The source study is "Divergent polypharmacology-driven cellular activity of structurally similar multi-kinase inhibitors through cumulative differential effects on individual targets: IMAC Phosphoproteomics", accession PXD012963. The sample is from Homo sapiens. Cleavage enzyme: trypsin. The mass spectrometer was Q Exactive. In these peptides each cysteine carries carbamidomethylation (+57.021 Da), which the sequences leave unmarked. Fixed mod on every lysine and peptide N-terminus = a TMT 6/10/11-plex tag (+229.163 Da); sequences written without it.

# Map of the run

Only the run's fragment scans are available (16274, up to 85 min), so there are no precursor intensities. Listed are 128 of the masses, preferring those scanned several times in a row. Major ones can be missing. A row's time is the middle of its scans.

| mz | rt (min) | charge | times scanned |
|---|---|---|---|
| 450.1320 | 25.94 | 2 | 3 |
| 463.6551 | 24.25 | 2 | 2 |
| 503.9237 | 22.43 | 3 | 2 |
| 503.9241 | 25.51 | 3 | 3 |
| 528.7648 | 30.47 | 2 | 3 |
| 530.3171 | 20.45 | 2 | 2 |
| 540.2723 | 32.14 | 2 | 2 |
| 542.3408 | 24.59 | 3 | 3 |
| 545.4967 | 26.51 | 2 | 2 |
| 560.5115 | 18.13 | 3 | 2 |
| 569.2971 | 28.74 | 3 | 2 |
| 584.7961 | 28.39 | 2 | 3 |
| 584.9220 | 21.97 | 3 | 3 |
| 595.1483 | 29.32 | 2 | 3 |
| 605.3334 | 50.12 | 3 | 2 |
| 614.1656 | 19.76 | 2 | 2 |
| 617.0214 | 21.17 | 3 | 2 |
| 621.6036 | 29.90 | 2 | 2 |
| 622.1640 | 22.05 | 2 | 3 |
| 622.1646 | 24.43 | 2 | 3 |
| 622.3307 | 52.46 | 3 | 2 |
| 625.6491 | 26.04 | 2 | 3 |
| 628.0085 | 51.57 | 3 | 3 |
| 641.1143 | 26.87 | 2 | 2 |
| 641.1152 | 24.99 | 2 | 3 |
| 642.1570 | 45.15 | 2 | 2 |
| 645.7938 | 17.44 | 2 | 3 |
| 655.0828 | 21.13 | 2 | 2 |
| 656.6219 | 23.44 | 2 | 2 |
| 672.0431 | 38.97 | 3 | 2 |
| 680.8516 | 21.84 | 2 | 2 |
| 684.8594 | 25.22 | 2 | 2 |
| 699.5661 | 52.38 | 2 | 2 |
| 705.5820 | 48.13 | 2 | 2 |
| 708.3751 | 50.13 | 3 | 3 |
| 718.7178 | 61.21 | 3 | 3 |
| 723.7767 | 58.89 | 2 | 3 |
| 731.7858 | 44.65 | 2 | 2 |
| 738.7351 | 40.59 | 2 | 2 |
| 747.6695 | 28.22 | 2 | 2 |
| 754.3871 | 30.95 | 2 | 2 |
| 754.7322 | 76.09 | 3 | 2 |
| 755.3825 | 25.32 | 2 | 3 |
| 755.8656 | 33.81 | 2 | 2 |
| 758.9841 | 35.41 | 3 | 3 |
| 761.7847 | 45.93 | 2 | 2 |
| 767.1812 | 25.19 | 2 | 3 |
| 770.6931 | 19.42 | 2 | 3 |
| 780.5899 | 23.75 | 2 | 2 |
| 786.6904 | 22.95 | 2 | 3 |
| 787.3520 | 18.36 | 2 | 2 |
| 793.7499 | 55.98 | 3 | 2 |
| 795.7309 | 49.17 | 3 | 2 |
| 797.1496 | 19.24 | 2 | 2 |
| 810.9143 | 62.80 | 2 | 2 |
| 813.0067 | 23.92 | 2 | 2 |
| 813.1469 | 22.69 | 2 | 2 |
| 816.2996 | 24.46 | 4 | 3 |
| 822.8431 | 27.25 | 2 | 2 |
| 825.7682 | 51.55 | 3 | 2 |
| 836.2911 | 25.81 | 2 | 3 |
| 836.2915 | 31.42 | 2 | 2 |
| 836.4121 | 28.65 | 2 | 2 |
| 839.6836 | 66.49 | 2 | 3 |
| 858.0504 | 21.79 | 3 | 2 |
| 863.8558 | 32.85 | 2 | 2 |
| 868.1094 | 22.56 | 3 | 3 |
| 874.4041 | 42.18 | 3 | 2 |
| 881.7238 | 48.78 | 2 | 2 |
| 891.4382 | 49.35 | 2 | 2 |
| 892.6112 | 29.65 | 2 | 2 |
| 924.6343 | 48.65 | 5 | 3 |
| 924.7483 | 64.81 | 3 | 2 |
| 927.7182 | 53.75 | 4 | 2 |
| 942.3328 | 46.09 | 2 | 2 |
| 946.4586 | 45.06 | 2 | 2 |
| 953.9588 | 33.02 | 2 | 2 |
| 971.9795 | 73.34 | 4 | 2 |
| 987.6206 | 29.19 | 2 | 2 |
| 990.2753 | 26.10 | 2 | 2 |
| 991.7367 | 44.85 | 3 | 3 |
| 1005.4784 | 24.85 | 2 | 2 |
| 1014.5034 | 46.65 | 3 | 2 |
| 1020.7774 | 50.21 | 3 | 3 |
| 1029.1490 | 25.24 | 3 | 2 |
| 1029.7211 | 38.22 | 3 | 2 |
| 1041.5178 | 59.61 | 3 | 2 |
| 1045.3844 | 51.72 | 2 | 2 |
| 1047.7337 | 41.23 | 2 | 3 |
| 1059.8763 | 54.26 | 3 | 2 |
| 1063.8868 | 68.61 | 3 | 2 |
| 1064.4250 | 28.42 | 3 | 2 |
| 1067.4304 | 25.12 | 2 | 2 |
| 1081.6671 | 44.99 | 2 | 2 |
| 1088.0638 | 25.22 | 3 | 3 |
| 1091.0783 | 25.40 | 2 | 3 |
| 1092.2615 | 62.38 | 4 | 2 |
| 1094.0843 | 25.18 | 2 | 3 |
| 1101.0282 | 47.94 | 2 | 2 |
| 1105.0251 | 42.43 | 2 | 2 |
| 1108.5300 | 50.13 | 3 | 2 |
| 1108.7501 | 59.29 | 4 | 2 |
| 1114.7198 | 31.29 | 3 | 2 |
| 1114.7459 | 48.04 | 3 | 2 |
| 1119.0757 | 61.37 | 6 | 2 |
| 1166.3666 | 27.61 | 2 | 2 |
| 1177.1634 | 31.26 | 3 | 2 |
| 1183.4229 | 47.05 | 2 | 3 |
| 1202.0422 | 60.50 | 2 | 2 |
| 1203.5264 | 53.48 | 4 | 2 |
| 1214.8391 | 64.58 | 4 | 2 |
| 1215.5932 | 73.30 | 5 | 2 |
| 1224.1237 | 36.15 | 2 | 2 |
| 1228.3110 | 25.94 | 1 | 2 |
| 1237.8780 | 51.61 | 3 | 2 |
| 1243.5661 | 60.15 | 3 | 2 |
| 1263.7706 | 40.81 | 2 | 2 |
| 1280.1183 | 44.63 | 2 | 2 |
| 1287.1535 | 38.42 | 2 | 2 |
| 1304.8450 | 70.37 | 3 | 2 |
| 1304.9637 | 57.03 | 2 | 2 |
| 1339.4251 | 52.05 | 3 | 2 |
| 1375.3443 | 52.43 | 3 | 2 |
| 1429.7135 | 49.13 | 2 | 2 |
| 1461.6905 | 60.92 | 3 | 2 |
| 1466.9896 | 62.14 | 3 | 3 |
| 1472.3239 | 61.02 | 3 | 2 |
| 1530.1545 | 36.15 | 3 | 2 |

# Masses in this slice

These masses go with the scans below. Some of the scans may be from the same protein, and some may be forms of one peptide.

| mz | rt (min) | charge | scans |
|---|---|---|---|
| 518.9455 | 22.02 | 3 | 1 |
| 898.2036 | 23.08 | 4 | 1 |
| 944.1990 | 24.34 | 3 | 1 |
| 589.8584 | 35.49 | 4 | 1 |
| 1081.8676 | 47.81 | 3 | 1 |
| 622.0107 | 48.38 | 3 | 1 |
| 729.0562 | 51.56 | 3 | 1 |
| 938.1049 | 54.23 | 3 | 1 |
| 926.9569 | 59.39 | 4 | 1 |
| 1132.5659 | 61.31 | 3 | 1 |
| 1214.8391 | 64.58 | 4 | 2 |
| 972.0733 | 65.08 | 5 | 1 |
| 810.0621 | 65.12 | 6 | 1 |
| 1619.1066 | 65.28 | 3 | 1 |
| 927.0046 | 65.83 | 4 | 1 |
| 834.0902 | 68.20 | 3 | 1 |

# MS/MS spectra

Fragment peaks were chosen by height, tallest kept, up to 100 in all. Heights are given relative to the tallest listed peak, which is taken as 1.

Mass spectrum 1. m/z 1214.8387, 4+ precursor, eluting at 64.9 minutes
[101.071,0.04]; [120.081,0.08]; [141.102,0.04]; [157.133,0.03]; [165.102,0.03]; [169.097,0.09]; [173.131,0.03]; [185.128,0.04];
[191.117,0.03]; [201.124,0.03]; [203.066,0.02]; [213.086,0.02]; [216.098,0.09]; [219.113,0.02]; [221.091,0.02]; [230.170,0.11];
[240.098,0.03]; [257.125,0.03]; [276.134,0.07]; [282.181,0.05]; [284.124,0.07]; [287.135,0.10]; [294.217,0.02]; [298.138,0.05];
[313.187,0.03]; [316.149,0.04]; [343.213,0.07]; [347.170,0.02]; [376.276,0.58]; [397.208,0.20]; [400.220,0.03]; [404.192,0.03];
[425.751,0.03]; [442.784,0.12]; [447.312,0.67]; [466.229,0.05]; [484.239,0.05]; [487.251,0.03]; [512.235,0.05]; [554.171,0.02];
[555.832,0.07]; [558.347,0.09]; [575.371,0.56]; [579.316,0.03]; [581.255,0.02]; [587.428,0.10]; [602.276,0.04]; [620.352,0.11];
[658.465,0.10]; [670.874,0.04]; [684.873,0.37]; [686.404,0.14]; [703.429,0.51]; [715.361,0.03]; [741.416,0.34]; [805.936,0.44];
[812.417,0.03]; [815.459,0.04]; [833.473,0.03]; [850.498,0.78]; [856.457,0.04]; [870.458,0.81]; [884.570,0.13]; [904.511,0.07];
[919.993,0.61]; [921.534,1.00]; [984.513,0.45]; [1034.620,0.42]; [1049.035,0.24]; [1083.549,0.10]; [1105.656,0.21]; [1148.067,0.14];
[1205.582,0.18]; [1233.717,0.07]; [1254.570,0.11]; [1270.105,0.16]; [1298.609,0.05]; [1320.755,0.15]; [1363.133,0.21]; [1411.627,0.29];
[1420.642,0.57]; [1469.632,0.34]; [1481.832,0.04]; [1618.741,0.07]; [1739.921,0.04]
Peak labels: y1 (376.28), y2 (447.31), y3 (575.37), y4 (703.43), y5 (850.50), y5++ (425.75), y6 (921.53), y7 (1034.62), y8 (1105.66), y9 (1233.72), y10 (1320.76), b1 (587.43), b1++ (294.22), b2 (658.47), b4++ (442.78), b6++ (555.83), b7++ (620.35), b8++ (684.87), b9 (1481.83), b9++ (741.42), b10++ (805.94), b11 (1739.92), b11++ (870.46), b12++ (919.99), b13++ (984.51), b14++ (1049.04), b17++ (1254.57), b21++ (1469.63), y3-NH3 (558.35), y4-NH3 (686.40), y5-NH3 (833.47), y6-NH3 (904.51), b15-H3PO4++ (1083.55), b16-H3PO4++ (1148.07), b17-H3PO4++ (1205.58), b18-H3PO4++ (1270.11), b19-H3PO4++ (1298.61), b20-H3PO4++ (1363.13), b21-H3PO4++ (1420.64), b25-H3PO4++ (1618.74), internal AP-CO (141.10), internal AL-CO (157.13), internal AP (169.10), internal AL (185.13), internal AF-CO (191.12), internal SL (201.12), internal DS (203.07), internal DP (213.09), internal SQ (216.10), internal AF (219.11), internal QQ (257.13), internal FQ (276.13), internal PAL (282.18), internal DPA (284.12), internal SQA (287.14), internal APE (298.14), internal QAI (313.19), internal LDS (316.15), internal AFQ (347.17), internal DPAL (397.21), internal LSQA (400.22), internal FQQ (404.19), internal PALDS (484.24), imm Q (101.07), imm F (120.08), intact tag (230.17)
Best candidate: KAPEPEEEIEEVEES(+79.97)EDEGEDPALDSLSQAIAFQQAK selected as M+2 (0.99)
Protein: Zinc finger CCHC-type and RNA-binding motif-containing protein 1 (ZCRB1, Q8TBF4)

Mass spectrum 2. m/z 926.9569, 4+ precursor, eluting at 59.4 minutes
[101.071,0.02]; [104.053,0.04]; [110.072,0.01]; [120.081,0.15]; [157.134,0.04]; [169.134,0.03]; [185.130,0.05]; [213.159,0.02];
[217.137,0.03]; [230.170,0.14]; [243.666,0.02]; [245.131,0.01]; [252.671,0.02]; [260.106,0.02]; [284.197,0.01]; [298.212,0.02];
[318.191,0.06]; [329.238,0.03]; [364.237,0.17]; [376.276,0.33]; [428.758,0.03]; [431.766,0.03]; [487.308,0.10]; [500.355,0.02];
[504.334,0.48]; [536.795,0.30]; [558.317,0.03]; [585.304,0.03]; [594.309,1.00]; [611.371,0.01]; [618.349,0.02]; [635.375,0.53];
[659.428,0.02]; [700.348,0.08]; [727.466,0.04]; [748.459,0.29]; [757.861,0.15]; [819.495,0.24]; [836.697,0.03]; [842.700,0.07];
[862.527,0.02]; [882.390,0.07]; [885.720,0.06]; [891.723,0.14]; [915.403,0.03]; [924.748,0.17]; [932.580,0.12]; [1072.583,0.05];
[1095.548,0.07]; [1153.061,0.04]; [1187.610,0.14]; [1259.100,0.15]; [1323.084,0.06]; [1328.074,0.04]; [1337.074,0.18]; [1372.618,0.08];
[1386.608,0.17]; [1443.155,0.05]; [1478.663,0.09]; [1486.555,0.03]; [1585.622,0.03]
Peak labels: y1 (376.28), y2 (504.33), y2++ (252.67), y3 (635.38), y3++ (318.19), y4 (748.46), y5 (819.50), y6 (932.58), y17++ (1095.55), y18++ (1153.06), y20++ (1259.10), b4 (727.47), b4++ (364.24), b5++ (428.76), b7 (1072.58), b7++ (536.80), b8 (1187.61), b8++ (594.31), b10++ (700.35), b11++ (757.86), b20+++ (842.70), b21++ (1337.07), b21+++ (891.72), b22++ (1386.61), b22+++ (924.75), b23++ (1443.16), y2-NH3 (487.31), y3-NH3 (618.35), b3-NH3++ (298.21), b8-H2O++ (585.30), b21-H2O++ (1328.07), internal LA-CO (157.13), internal LA (185.13), internal VL (213.16), internal LM-CO (217.14), internal LM (245.13), internal MQ (260.11), internal VLA (284.20), imm Q (101.07), imm M (104.05), imm F (120.08), intact tag (230.17)
Best candidate: IRLDETDDPDDYGDRESGCSFVLALMQK selected as M+1 (0.99)
Protein: Calpain-1 catalytic subunit (CAPN1, P07384)

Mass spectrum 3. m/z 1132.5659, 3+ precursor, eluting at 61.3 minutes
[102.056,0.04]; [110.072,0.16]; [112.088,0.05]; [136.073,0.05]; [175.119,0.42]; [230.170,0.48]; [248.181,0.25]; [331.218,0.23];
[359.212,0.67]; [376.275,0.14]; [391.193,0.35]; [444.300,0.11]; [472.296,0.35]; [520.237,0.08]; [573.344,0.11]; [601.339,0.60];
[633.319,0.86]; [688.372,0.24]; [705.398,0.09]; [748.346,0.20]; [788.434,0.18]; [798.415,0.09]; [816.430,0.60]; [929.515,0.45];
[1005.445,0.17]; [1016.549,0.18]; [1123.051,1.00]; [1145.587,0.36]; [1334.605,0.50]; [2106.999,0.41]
Peak labels: y1 (175.12), y3 (444.30), y4 (573.34), y5 (688.37), y6 (816.43), y7 (929.52), b1 (359.21), b2 (472.30), y6-H2O (798.42), a1 (331.22), imm E (102.06), imm H (110.07), imm R-NH3 (112.09), intact tag (230.17)
Best candidate: ELLT(+79.97)MQLVDWHQLQADSFIQDERLR selected as M+2 (0.80) / ELLTMQLVDWHQLQADS(+79.97)FIQDERLR selected as M+2 (0.10)
Same sequence; the site is what is uncertain.
Protein: Nuclear pore complex protein Nup98-Nup96 (NUP98, P52948)

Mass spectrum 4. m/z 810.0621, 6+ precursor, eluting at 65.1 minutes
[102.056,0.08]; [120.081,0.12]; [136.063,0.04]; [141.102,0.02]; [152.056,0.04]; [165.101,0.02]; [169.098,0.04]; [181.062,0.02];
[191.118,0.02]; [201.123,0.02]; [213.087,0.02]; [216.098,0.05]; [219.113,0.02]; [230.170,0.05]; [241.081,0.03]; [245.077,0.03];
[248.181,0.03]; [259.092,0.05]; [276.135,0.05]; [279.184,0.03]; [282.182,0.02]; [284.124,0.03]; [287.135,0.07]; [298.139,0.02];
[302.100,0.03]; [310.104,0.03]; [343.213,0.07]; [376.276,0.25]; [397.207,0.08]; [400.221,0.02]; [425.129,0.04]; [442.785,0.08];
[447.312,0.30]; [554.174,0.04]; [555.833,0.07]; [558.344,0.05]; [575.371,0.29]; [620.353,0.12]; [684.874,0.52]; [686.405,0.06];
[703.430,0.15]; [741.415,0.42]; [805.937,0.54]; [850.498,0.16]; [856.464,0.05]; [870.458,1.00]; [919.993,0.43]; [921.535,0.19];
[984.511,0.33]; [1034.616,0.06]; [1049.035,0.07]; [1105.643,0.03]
Peak labels: y1 (376.28), y2 (447.31), y3 (575.37), y4 (703.43), y5 (850.50), y6 (921.54), y7 (1034.62), b4++ (442.79), b6++ (555.83), b7++ (620.35), b8++ (684.87), b9++ (741.42), b10++ (805.94), b11++ (870.46), b12++ (919.99), b13++ (984.51), b14++ (1049.04), y3-NH3 (558.34), y4-NH3 (686.41), internal AP-CO (141.10), internal AP (169.10), internal AF-CO (191.12), internal SL (201.12), internal DP (213.09), internal AF (219.11), internal EE-H2O (241.08), internal ED (245.08), internal EE (259.09), internal FQ (276.14), internal PAL (282.18), internal DPA (284.12), internal APE (298.14), internal DEG (302.10), internal DPAL (397.21), imm E (102.06), imm F (120.08), intact tag (230.17)
Best candidate: KAPEPEEEIEEVEESEDEGEDPALDSLS(+79.97)QAIAFQQAK selected as M+1 (0.40) / KAPEPEEEIEEVEESEDEGEDPALDS(+79.97)LSQAIAFQQAK selected as M+1 (0.35) / KAPEPEEEIEEVEES(+79.97)EDEGEDPALDSLSQAIAFQQAK selected as M+1 (0.20)
Same sequence; the site is what is uncertain.
Protein: Zinc finger CCHC-type and RNA-binding motif-containing protein 1 (ZCRB1, Q8TBF4)

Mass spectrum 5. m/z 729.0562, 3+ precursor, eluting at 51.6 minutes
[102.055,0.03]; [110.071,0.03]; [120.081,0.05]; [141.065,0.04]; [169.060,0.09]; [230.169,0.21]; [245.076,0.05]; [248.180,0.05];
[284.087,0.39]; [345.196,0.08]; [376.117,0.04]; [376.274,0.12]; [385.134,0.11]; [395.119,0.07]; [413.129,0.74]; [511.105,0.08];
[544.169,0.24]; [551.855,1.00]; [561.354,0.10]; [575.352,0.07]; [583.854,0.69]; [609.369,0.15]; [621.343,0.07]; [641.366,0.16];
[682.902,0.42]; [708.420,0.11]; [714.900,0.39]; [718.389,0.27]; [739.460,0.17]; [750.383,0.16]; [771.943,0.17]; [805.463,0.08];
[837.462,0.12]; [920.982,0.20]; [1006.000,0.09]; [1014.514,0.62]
Peak labels: y1 (376.27), y3 (561.35), y4 (708.42), y5 (837.46), y10++ (718.39), y13++ (920.98), b1 (345.20), b3 (621.34), b4 (750.38), imm E (102.06), imm F (120.08), intact tag (230.17)
Best candidate: DYLEERLEAEFGQK (0.99)
Protein: Selenocysteine lyase (SCLY, Q96I15)

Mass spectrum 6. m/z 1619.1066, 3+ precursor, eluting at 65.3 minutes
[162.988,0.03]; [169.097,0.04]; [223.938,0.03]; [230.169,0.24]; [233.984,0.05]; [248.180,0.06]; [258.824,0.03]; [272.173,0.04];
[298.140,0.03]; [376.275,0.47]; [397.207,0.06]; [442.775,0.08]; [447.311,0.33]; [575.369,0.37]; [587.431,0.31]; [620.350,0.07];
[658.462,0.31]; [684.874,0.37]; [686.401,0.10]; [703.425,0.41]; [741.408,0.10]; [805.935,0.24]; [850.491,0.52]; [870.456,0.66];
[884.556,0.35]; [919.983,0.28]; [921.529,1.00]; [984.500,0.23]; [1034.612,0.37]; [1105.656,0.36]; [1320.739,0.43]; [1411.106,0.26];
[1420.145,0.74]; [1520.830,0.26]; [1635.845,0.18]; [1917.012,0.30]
Peak labels: y1 (376.28), y2 (447.31), y3 (575.37), y4 (703.43), y5 (850.49), y6 (921.53), y7 (1034.61), y8 (1105.66), y10 (1320.74), b1 (587.43), b2 (658.46), b4 (884.56), b4++ (442.78), b7++ (620.35), b8++ (684.87), b9++ (741.41), b10++ (805.94), b11++ (870.46), b12++ (919.98), b13++ (984.50), y4-NH3 (686.40), internal AP (169.10), internal APE (298.14), internal DPAL (397.21), intact tag (230.17)
Best candidate: KAPEPEEEIEEVEES(+79.97)EDEGEDPALDSLSQAIAFQQAK selected as M+1 (0.50) / KAPEPEEEIEEVEESEDEGEDPALDS(+79.97)LSQAIAFQQAK selected as M+1 (0.45)
Same sequence; the site is what is uncertain.
Protein: Zinc finger CCHC-type and RNA-binding motif-containing protein 1 (ZCRB1, Q8TBF4)

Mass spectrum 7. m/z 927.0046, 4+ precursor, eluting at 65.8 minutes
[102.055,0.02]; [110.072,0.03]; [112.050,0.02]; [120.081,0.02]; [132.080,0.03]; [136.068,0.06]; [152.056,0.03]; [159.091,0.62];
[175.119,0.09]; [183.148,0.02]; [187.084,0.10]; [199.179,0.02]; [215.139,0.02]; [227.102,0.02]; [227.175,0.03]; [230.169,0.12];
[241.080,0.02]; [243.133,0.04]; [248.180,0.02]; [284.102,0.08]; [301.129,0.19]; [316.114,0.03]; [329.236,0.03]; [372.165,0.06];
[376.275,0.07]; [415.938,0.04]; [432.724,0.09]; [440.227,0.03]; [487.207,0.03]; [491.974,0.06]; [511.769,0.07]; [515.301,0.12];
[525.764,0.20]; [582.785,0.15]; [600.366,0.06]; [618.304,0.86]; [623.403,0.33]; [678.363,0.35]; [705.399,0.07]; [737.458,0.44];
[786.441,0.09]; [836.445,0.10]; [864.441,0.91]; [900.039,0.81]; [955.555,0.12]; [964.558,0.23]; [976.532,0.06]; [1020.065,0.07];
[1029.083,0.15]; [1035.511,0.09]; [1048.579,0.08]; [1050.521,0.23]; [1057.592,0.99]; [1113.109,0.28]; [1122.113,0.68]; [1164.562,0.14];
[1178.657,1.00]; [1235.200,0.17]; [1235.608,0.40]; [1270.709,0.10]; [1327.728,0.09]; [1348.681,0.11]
Peak labels: y1 (175.12), y6++ (623.40), y6+++ (415.94), y8++ (737.46), y8+++ (491.97), y11++ (900.04), y11+++ (600.37), y12++ (964.56), y13++ (1029.08), y14++ (1057.59), y14+++ (705.40), y15++ (1122.11), y16++ (1178.66), y17++ (1235.20), y18++ (1270.71), y19++ (1327.73), b1 (329.24), b3 (515.30), b4 (678.36), b5 (864.44), b6 (1050.52), b7 (1164.56), b8 (1235.61), b9 (1348.68), y12-H2O++ (955.56), y14-H2O++ (1048.58), y15-H2O++ (1113.11), a5 (836.45), internal IL-CO (199.18), internal LE-CO (215.14), internal EP (227.10), internal IL (227.18), internal LE (243.13), internal WN (301.13), internal EGE (316.11), internal WNA (372.17), internal WWN (487.21), imm E (102.06), imm W (159.09), intact tag (230.17)
Best candidate: VGEYWWNAILEGEEPIDIDKINKER selected as M+1 (0.99)
Protein: NudC domain-containing protein 3 (NUDCD3, Q8IVD9)

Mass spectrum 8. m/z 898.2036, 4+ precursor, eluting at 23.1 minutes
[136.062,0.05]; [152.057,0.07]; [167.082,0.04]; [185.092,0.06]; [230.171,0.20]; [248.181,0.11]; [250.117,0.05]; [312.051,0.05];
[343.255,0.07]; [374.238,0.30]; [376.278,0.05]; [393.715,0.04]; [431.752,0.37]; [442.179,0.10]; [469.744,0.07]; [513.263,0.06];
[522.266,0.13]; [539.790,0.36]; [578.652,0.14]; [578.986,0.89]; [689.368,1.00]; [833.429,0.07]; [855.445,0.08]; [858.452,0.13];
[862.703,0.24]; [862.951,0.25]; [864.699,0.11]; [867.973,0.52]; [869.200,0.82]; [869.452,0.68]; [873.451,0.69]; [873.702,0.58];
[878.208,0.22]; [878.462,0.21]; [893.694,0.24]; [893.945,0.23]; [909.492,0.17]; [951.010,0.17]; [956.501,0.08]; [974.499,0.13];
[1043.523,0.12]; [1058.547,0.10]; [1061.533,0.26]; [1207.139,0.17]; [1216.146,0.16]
Peak labels: y1 (376.28), y4++ (374.24), y5++ (431.75), y7++ (539.79), y11++ (867.97), y11+++ (578.99), b1 (343.26), b5 (689.37), b7 (873.45), b8 (974.50), b9 (1061.53), y12-H3PO4++ (909.49), y18-H3PO4++ (1216.15), b7-H2O (855.45), b9-H2O (1043.52), parent-H3PO4++++ (873.70), parent-H2O++++ (893.69), parent-NH3++++ (893.95), internal PS-H2O (167.08), internal PS (185.09), intact tag (230.17)
Best candidate: LSSGDPSTSPSLSQTT(+79.97)PSKDTDDQSRK (0.75)
Protein: Protein phosphatase EYA3 (EYA3, Q99504), if the peptide is right

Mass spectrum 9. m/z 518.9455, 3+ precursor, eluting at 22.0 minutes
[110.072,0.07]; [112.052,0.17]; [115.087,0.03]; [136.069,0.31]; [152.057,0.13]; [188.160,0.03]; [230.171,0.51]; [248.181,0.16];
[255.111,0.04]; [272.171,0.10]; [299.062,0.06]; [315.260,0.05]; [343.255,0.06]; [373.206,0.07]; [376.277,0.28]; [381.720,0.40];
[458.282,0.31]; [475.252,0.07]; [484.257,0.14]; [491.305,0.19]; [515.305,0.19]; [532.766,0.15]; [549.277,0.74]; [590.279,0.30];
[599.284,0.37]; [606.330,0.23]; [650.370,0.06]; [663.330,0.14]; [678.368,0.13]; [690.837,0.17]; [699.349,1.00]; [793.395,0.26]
Peak labels: y1 (376.28), y2 (491.31), y3 (606.33), y4++ (381.72), y7++ (549.28), b1 (343.26), b2 (458.28), b3 (515.31), b4 (678.37), b5 (793.40), b6++ (475.25), b7++ (532.77), b8++ (590.28), y4-NH3++ (373.21), a1 (315.26), a4 (650.37), intact tag (230.17)
Best candidate: LDGYDRDDK (0.99)
Protein: Acidic leucine-rich nuclear phosphoprotein 32 family member A (ANP32A, P39687)

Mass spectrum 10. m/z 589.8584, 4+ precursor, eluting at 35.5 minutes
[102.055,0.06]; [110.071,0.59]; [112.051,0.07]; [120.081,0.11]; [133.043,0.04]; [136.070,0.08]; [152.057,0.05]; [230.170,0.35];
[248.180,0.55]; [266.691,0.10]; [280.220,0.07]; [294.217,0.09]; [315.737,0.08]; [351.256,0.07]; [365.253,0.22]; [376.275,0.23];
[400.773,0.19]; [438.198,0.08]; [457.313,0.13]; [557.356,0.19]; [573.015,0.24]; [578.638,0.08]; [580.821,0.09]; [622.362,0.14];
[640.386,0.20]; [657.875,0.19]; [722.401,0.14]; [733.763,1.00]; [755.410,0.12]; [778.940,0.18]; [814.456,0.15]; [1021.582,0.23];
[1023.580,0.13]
Peak labels: y1 (376.28), y3 (640.39), y4 (755.41), y6++ (622.36), y7++ (657.88), y8++ (722.40), y9++ (778.94), y10++ (814.46), b1++ (294.22), b3++ (365.25), b4++ (400.77), b5++ (457.31), b7++ (557.36), b10+++ (573.02), imm E (102.06), intact tag (230.17)
Best candidate: KAAALEAMKDYTK (0.99)
Protein: Stress-induced-phosphoprotein 1 (STIP1, P31948)

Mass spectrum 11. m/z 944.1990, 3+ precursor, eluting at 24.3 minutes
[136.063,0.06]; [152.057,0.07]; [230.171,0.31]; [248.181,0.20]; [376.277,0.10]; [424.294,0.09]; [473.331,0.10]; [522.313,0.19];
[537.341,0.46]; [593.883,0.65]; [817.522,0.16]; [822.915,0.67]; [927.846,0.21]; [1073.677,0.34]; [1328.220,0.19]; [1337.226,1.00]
Peak labels: y1 (376.28), y3++ (424.29), y5 (1073.68), y5++ (537.34), y6++ (593.88), b3 (817.52), b5++ (522.31), b10++ (822.92), intact tag (230.17)
Best candidate: ETKPEPMEEDLPENKK (0.90)
Protein: Stress-induced-phosphoprotein 1 (STIP1, P31948)

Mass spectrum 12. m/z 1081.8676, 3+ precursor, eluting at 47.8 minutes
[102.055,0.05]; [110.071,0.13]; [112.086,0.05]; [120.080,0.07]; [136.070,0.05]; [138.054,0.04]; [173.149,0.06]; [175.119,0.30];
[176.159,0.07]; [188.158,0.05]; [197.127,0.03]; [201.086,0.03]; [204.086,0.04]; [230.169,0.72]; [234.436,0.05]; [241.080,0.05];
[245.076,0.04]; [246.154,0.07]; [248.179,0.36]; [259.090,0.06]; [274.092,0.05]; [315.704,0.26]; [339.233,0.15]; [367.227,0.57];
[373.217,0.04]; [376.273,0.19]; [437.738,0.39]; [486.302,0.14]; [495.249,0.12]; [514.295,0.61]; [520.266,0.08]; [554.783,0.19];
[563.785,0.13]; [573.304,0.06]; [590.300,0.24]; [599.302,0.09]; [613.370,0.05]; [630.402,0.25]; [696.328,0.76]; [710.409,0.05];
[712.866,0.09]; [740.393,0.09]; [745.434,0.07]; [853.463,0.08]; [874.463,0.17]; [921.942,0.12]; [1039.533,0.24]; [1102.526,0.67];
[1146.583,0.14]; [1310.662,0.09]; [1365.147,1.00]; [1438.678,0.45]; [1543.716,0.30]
Peak labels: y1 (175.12), y5 (630.40), y5++ (315.70), y6 (745.43), y6++ (373.22), y7 (874.46), y7++ (437.74), y8++ (495.25), y11++ (696.33), y19++ (1102.53), y24++ (1365.15), y25++ (1438.68), b1 (367.23), b2 (514.30), b4 (740.39), b5 (853.46), b7 (1039.53), b7++ (520.27), b8++ (563.79), b9++ (599.30), b11++ (712.87), y5-NH3 (613.37), b8-H2O++ (554.78), b9-H2O++ (590.30), a1 (339.23), a2 (486.30), internal ED (245.08), imm E (102.06), imm H (110.07), imm R-NH3 (112.09), imm F (120.08), intact tag (230.17)
Best candidate: HFPELADSAINAQLDLCEDEDVSIRR selected as M+1 (0.99)
Protein: Apoptosis inhibitor 5 (API5, Q9BZZ5)

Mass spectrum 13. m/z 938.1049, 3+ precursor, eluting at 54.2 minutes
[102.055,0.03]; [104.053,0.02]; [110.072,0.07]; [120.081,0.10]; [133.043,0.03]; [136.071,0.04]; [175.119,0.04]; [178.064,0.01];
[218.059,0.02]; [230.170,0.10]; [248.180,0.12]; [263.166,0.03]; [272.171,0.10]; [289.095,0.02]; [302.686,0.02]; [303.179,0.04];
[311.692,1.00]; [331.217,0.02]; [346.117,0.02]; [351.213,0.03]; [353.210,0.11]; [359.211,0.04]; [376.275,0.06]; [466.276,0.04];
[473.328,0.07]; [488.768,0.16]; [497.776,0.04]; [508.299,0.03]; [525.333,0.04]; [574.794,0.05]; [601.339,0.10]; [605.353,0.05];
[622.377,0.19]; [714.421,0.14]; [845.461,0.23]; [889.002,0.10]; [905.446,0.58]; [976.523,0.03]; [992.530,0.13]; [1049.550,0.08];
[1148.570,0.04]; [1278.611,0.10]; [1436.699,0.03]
Peak labels: y1 (175.12), y2 (272.17), y4++ (263.17), y5 (622.38), y5++ (311.69), b1 (359.21), b3 (601.34), b4 (714.42), b5 (845.46), b6 (992.53), b7 (1049.55), b10 (1436.70), y4-NH3 (508.30), y5-NH3 (605.35), y5-NH3++ (303.18), y6-H3PO4++ (353.21), y9-H3PO4 (976.52), y9-H3PO4++ (488.77), y11-H3PO4 (1148.57), y11-H3PO4++ (574.79), a1 (331.22), internal GC (218.06), internal CQ (289.10), internal GCQ (346.12), internal PPR (351.21), imm E (102.06), imm M (104.05), imm F (120.08), imm C(cam) (133.04), intact tag (230.17)
Best candidate: ELELMFGCQVEGDAAET(+79.97)PPRPR selected as M+1 (0.98)
Protein: Dual specificity mitogen-activated protein kinase kinase 1 (MAP2K1, Q02750)

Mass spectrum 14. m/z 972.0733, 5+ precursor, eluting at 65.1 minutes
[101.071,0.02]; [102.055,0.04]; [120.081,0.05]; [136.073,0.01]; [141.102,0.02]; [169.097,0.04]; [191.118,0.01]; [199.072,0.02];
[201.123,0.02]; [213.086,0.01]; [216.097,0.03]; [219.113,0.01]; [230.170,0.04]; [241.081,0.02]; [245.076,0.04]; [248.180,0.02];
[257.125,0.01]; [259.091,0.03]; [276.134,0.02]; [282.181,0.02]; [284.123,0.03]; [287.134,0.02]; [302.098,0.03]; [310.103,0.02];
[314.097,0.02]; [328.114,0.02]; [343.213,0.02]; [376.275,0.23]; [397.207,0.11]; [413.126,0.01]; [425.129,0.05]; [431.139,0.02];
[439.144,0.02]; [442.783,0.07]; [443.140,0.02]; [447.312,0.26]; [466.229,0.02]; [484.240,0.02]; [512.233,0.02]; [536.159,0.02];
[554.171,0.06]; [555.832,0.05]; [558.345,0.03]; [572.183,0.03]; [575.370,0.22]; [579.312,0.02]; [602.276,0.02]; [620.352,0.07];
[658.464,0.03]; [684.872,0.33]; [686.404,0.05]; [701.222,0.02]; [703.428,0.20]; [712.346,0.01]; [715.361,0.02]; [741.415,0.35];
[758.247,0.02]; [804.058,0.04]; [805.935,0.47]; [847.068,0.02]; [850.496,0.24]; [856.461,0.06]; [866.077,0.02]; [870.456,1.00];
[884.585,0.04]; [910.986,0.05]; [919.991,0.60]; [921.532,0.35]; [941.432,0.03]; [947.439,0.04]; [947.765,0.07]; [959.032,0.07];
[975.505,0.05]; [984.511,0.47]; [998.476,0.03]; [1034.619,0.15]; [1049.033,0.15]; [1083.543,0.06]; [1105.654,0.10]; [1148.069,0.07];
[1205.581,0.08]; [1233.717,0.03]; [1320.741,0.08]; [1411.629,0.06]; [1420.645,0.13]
Peak labels: y1 (376.28), y2 (447.31), y3 (575.37), y4 (703.43), y5 (850.50), y6 (921.53), y7 (1034.62), y8 (1105.65), y9 (1233.72), y10 (1320.74), y16++ (959.03), b2 (658.46), b4++ (442.78), b6++ (555.83), b7++ (620.35), b8++ (684.87), b9++ (741.42), b10++ (805.94), b11++ (870.46), b12++ (919.99), b13++ (984.51), b14++ (1049.03), y3-NH3 (558.35), y4-NH3 (686.40), b12-H2O++ (910.99), b13-H2O++ (975.51), b15-H3PO4++ (1083.54), b16-H3PO4++ (1148.07), b17-H3PO4++ (1205.58), b21-H3PO4++ (1420.65), internal AP-CO (141.10), internal AP (169.10), internal AF-CO (191.12), internal SL (201.12), internal DP (213.09), internal SQ (216.10), internal AF (219.11), internal EE-H2O (241.08), internal ED (245.08), internal QQ (257.13), internal EE (259.09), internal FQ (276.13), internal PAL (282.18), internal DPA (284.12), internal SQA (287.13), internal DEG (302.10), internal DPAL (397.21), internal EDEG (431.14), internal PALDS (484.24), imm Q (101.07), imm E (102.06), imm F (120.08), intact tag (230.17)
Best candidate: KAPEPEEEIEEVEES(+79.97)EDEGEDPALDSLSQAIAFQQAK selected as M+2 (0.99)
Protein: Zinc finger CCHC-type and RNA-binding motif-containing protein 1 (ZCRB1, Q8TBF4)

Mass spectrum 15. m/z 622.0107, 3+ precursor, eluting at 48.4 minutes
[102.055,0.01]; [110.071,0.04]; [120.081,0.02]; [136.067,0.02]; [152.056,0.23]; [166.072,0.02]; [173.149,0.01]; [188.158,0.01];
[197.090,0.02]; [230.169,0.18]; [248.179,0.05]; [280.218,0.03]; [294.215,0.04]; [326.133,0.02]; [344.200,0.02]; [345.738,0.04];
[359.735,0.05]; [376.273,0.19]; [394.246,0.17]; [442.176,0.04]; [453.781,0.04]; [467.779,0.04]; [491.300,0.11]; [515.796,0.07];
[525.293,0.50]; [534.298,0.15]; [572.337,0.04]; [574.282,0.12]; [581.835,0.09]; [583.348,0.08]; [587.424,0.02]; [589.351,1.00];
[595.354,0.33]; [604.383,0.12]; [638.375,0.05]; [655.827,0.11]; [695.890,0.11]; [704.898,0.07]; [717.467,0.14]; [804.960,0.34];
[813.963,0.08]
Peak labels: y1 (376.27), y2 (491.30), y3 (604.38), y4 (717.47), b1 (587.42), b1++ (294.22), b2++ (359.74), b5++ (574.28), b3-H3PO4++ (394.25), b4-H3PO4++ (467.78), b5-H3PO4++ (525.29), b6-H3PO4++ (581.84), b7-H3PO4++ (638.38), b8-H3PO4++ (695.89), parent-H3PO4+++ (589.35), imm F (120.08), intact tag (230.17)
Best candidate: KMS(+79.97)FDIIDK (0.99)
Protein: SURP and G-patch domain-containing protein 2 (SUGP2, Q8IX01)

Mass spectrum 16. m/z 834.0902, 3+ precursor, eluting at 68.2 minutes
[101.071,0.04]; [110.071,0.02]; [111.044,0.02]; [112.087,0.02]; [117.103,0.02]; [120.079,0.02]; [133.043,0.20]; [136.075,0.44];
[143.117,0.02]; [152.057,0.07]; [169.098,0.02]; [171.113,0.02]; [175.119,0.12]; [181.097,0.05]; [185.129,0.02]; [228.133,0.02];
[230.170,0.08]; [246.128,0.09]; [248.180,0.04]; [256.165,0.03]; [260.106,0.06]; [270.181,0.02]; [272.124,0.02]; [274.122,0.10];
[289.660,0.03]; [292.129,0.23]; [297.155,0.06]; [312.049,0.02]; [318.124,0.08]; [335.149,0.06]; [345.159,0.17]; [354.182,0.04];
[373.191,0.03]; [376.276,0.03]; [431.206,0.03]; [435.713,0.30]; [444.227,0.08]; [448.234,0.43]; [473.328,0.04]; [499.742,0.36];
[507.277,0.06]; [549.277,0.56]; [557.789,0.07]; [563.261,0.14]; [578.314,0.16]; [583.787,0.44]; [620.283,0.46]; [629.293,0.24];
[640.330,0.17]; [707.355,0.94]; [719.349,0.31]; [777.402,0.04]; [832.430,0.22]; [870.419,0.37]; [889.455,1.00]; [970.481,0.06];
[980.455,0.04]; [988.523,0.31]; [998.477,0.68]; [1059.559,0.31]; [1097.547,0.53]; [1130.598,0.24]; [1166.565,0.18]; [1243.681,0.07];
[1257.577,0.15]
Peak labels: y1 (175.12), y2 (335.15), y3 (448.23), y4 (563.26), y5 (620.28), y6 (719.35), y7 (832.43), y8 (889.46), y9 (988.52), y10 (1059.56), y11 (1130.60), y12 (1243.68), b2 (507.28), b3 (578.31), b4 (707.36), b5 (870.42), b6 (998.48), b7 (1097.55), b8 (1257.58), y2-NH3 (318.12), y3-NH3 (431.21), a6 (970.48), internal AV-CO (143.12), internal AV (171.11), internal LA (185.13), internal QV (228.13), internal CL-CO (246.13), internal LAA (256.17), internal VC (260.11), internal VGL (270.18), internal VGD (272.12), internal CL (274.12), internal YQ (292.13), internal CLA (345.16), internal VCL (373.19), internal VCLA (444.23), imm Q (101.07), imm R-NH3 (112.09), imm C(cam) (133.04), imm Y (136.08), intact tag (230.17)
Best candidate: NYAEYQVCLAAVGLVGDLCR (0.99)
Protein: Importin subunit beta-1 (KPNB1, Q14974)

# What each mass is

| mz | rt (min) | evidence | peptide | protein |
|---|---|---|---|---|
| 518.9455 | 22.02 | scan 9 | LDGYDRDDK | ANP32A |
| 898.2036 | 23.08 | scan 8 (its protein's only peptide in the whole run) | LSSGDPSTSPSLSQTT(+79.97)PSKDTDDQSRK (uncertain) | EYA3, if the peptide is right (rests on one peptide) |
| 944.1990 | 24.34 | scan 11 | ETKPEPMEEDLPENKK | STIP1 |
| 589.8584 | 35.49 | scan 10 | KAAALEAMKDYTK | STIP1 |
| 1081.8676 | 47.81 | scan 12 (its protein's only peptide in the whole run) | HFPELADSAINAQLDLCEDEDVSIRR selected as M+1 | API5 (rests on one peptide) |
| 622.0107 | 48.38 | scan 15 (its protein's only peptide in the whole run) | KMS(+79.97)FDIIDK | SUGP2 (rests on one peptide) |
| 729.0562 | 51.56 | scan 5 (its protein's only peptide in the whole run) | DYLEERLEAEFGQK | SCLY (rests on one peptide) |
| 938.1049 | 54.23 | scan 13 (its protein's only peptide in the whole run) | ELELMFGCQVEGDAAET(+79.97)PPRPR selected as M+1 | MAP2K1 (rests on one peptide) |
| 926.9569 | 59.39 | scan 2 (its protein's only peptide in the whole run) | IRLDETDDPDDYGDRESGCSFVLALMQK selected as M+1 | CAPN1 (rests on one peptide) |
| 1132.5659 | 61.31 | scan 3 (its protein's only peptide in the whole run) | ELLT(+79.97)MQLVDWHQLQADSFIQDERLR selected as M+2 (site uncertain) | NUP98 (rests on one peptide) |
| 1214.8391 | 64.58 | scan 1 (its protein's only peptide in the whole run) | KAPEPEEEIEEVEES(+79.97)EDEGEDPALDSLSQAIAFQQAK selected as M+2 | ZCRB1 (rests on one peptide) |
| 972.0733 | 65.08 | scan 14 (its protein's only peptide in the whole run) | KAPEPEEEIEEVEES(+79.97)EDEGEDPALDSLSQAIAFQQAK selected as M+2 | ZCRB1 (rests on one peptide) |
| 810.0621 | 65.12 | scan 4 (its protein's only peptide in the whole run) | KAPEPEEEIEEVEESEDEGEDPALDSLS(+79.97)QAIAFQQAK selected as M+1 (site uncertain) | ZCRB1 (rests on one peptide) |
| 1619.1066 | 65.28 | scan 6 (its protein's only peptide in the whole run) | KAPEPEEEIEEVEES(+79.97)EDEGEDPALDSLSQAIAFQQAK selected as M+1 (site uncertain) | ZCRB1 (rests on one peptide) |
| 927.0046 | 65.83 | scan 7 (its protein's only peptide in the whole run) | VGEYWWNAILEGEEPIDIDKINKER selected as M+1 | NUDCD3 (rests on one peptide) |
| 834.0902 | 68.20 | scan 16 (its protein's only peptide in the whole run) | NYAEYQVCLAAVGLVGDLCR | KPNB1 (rests on one peptide) |

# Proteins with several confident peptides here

- Scans 10 and 11: 2 peptides of Stress-induced-phosphoprotein 1 (STIP1, P31948). These scans cover residues 208-223 and 434-446 of its 543 residues.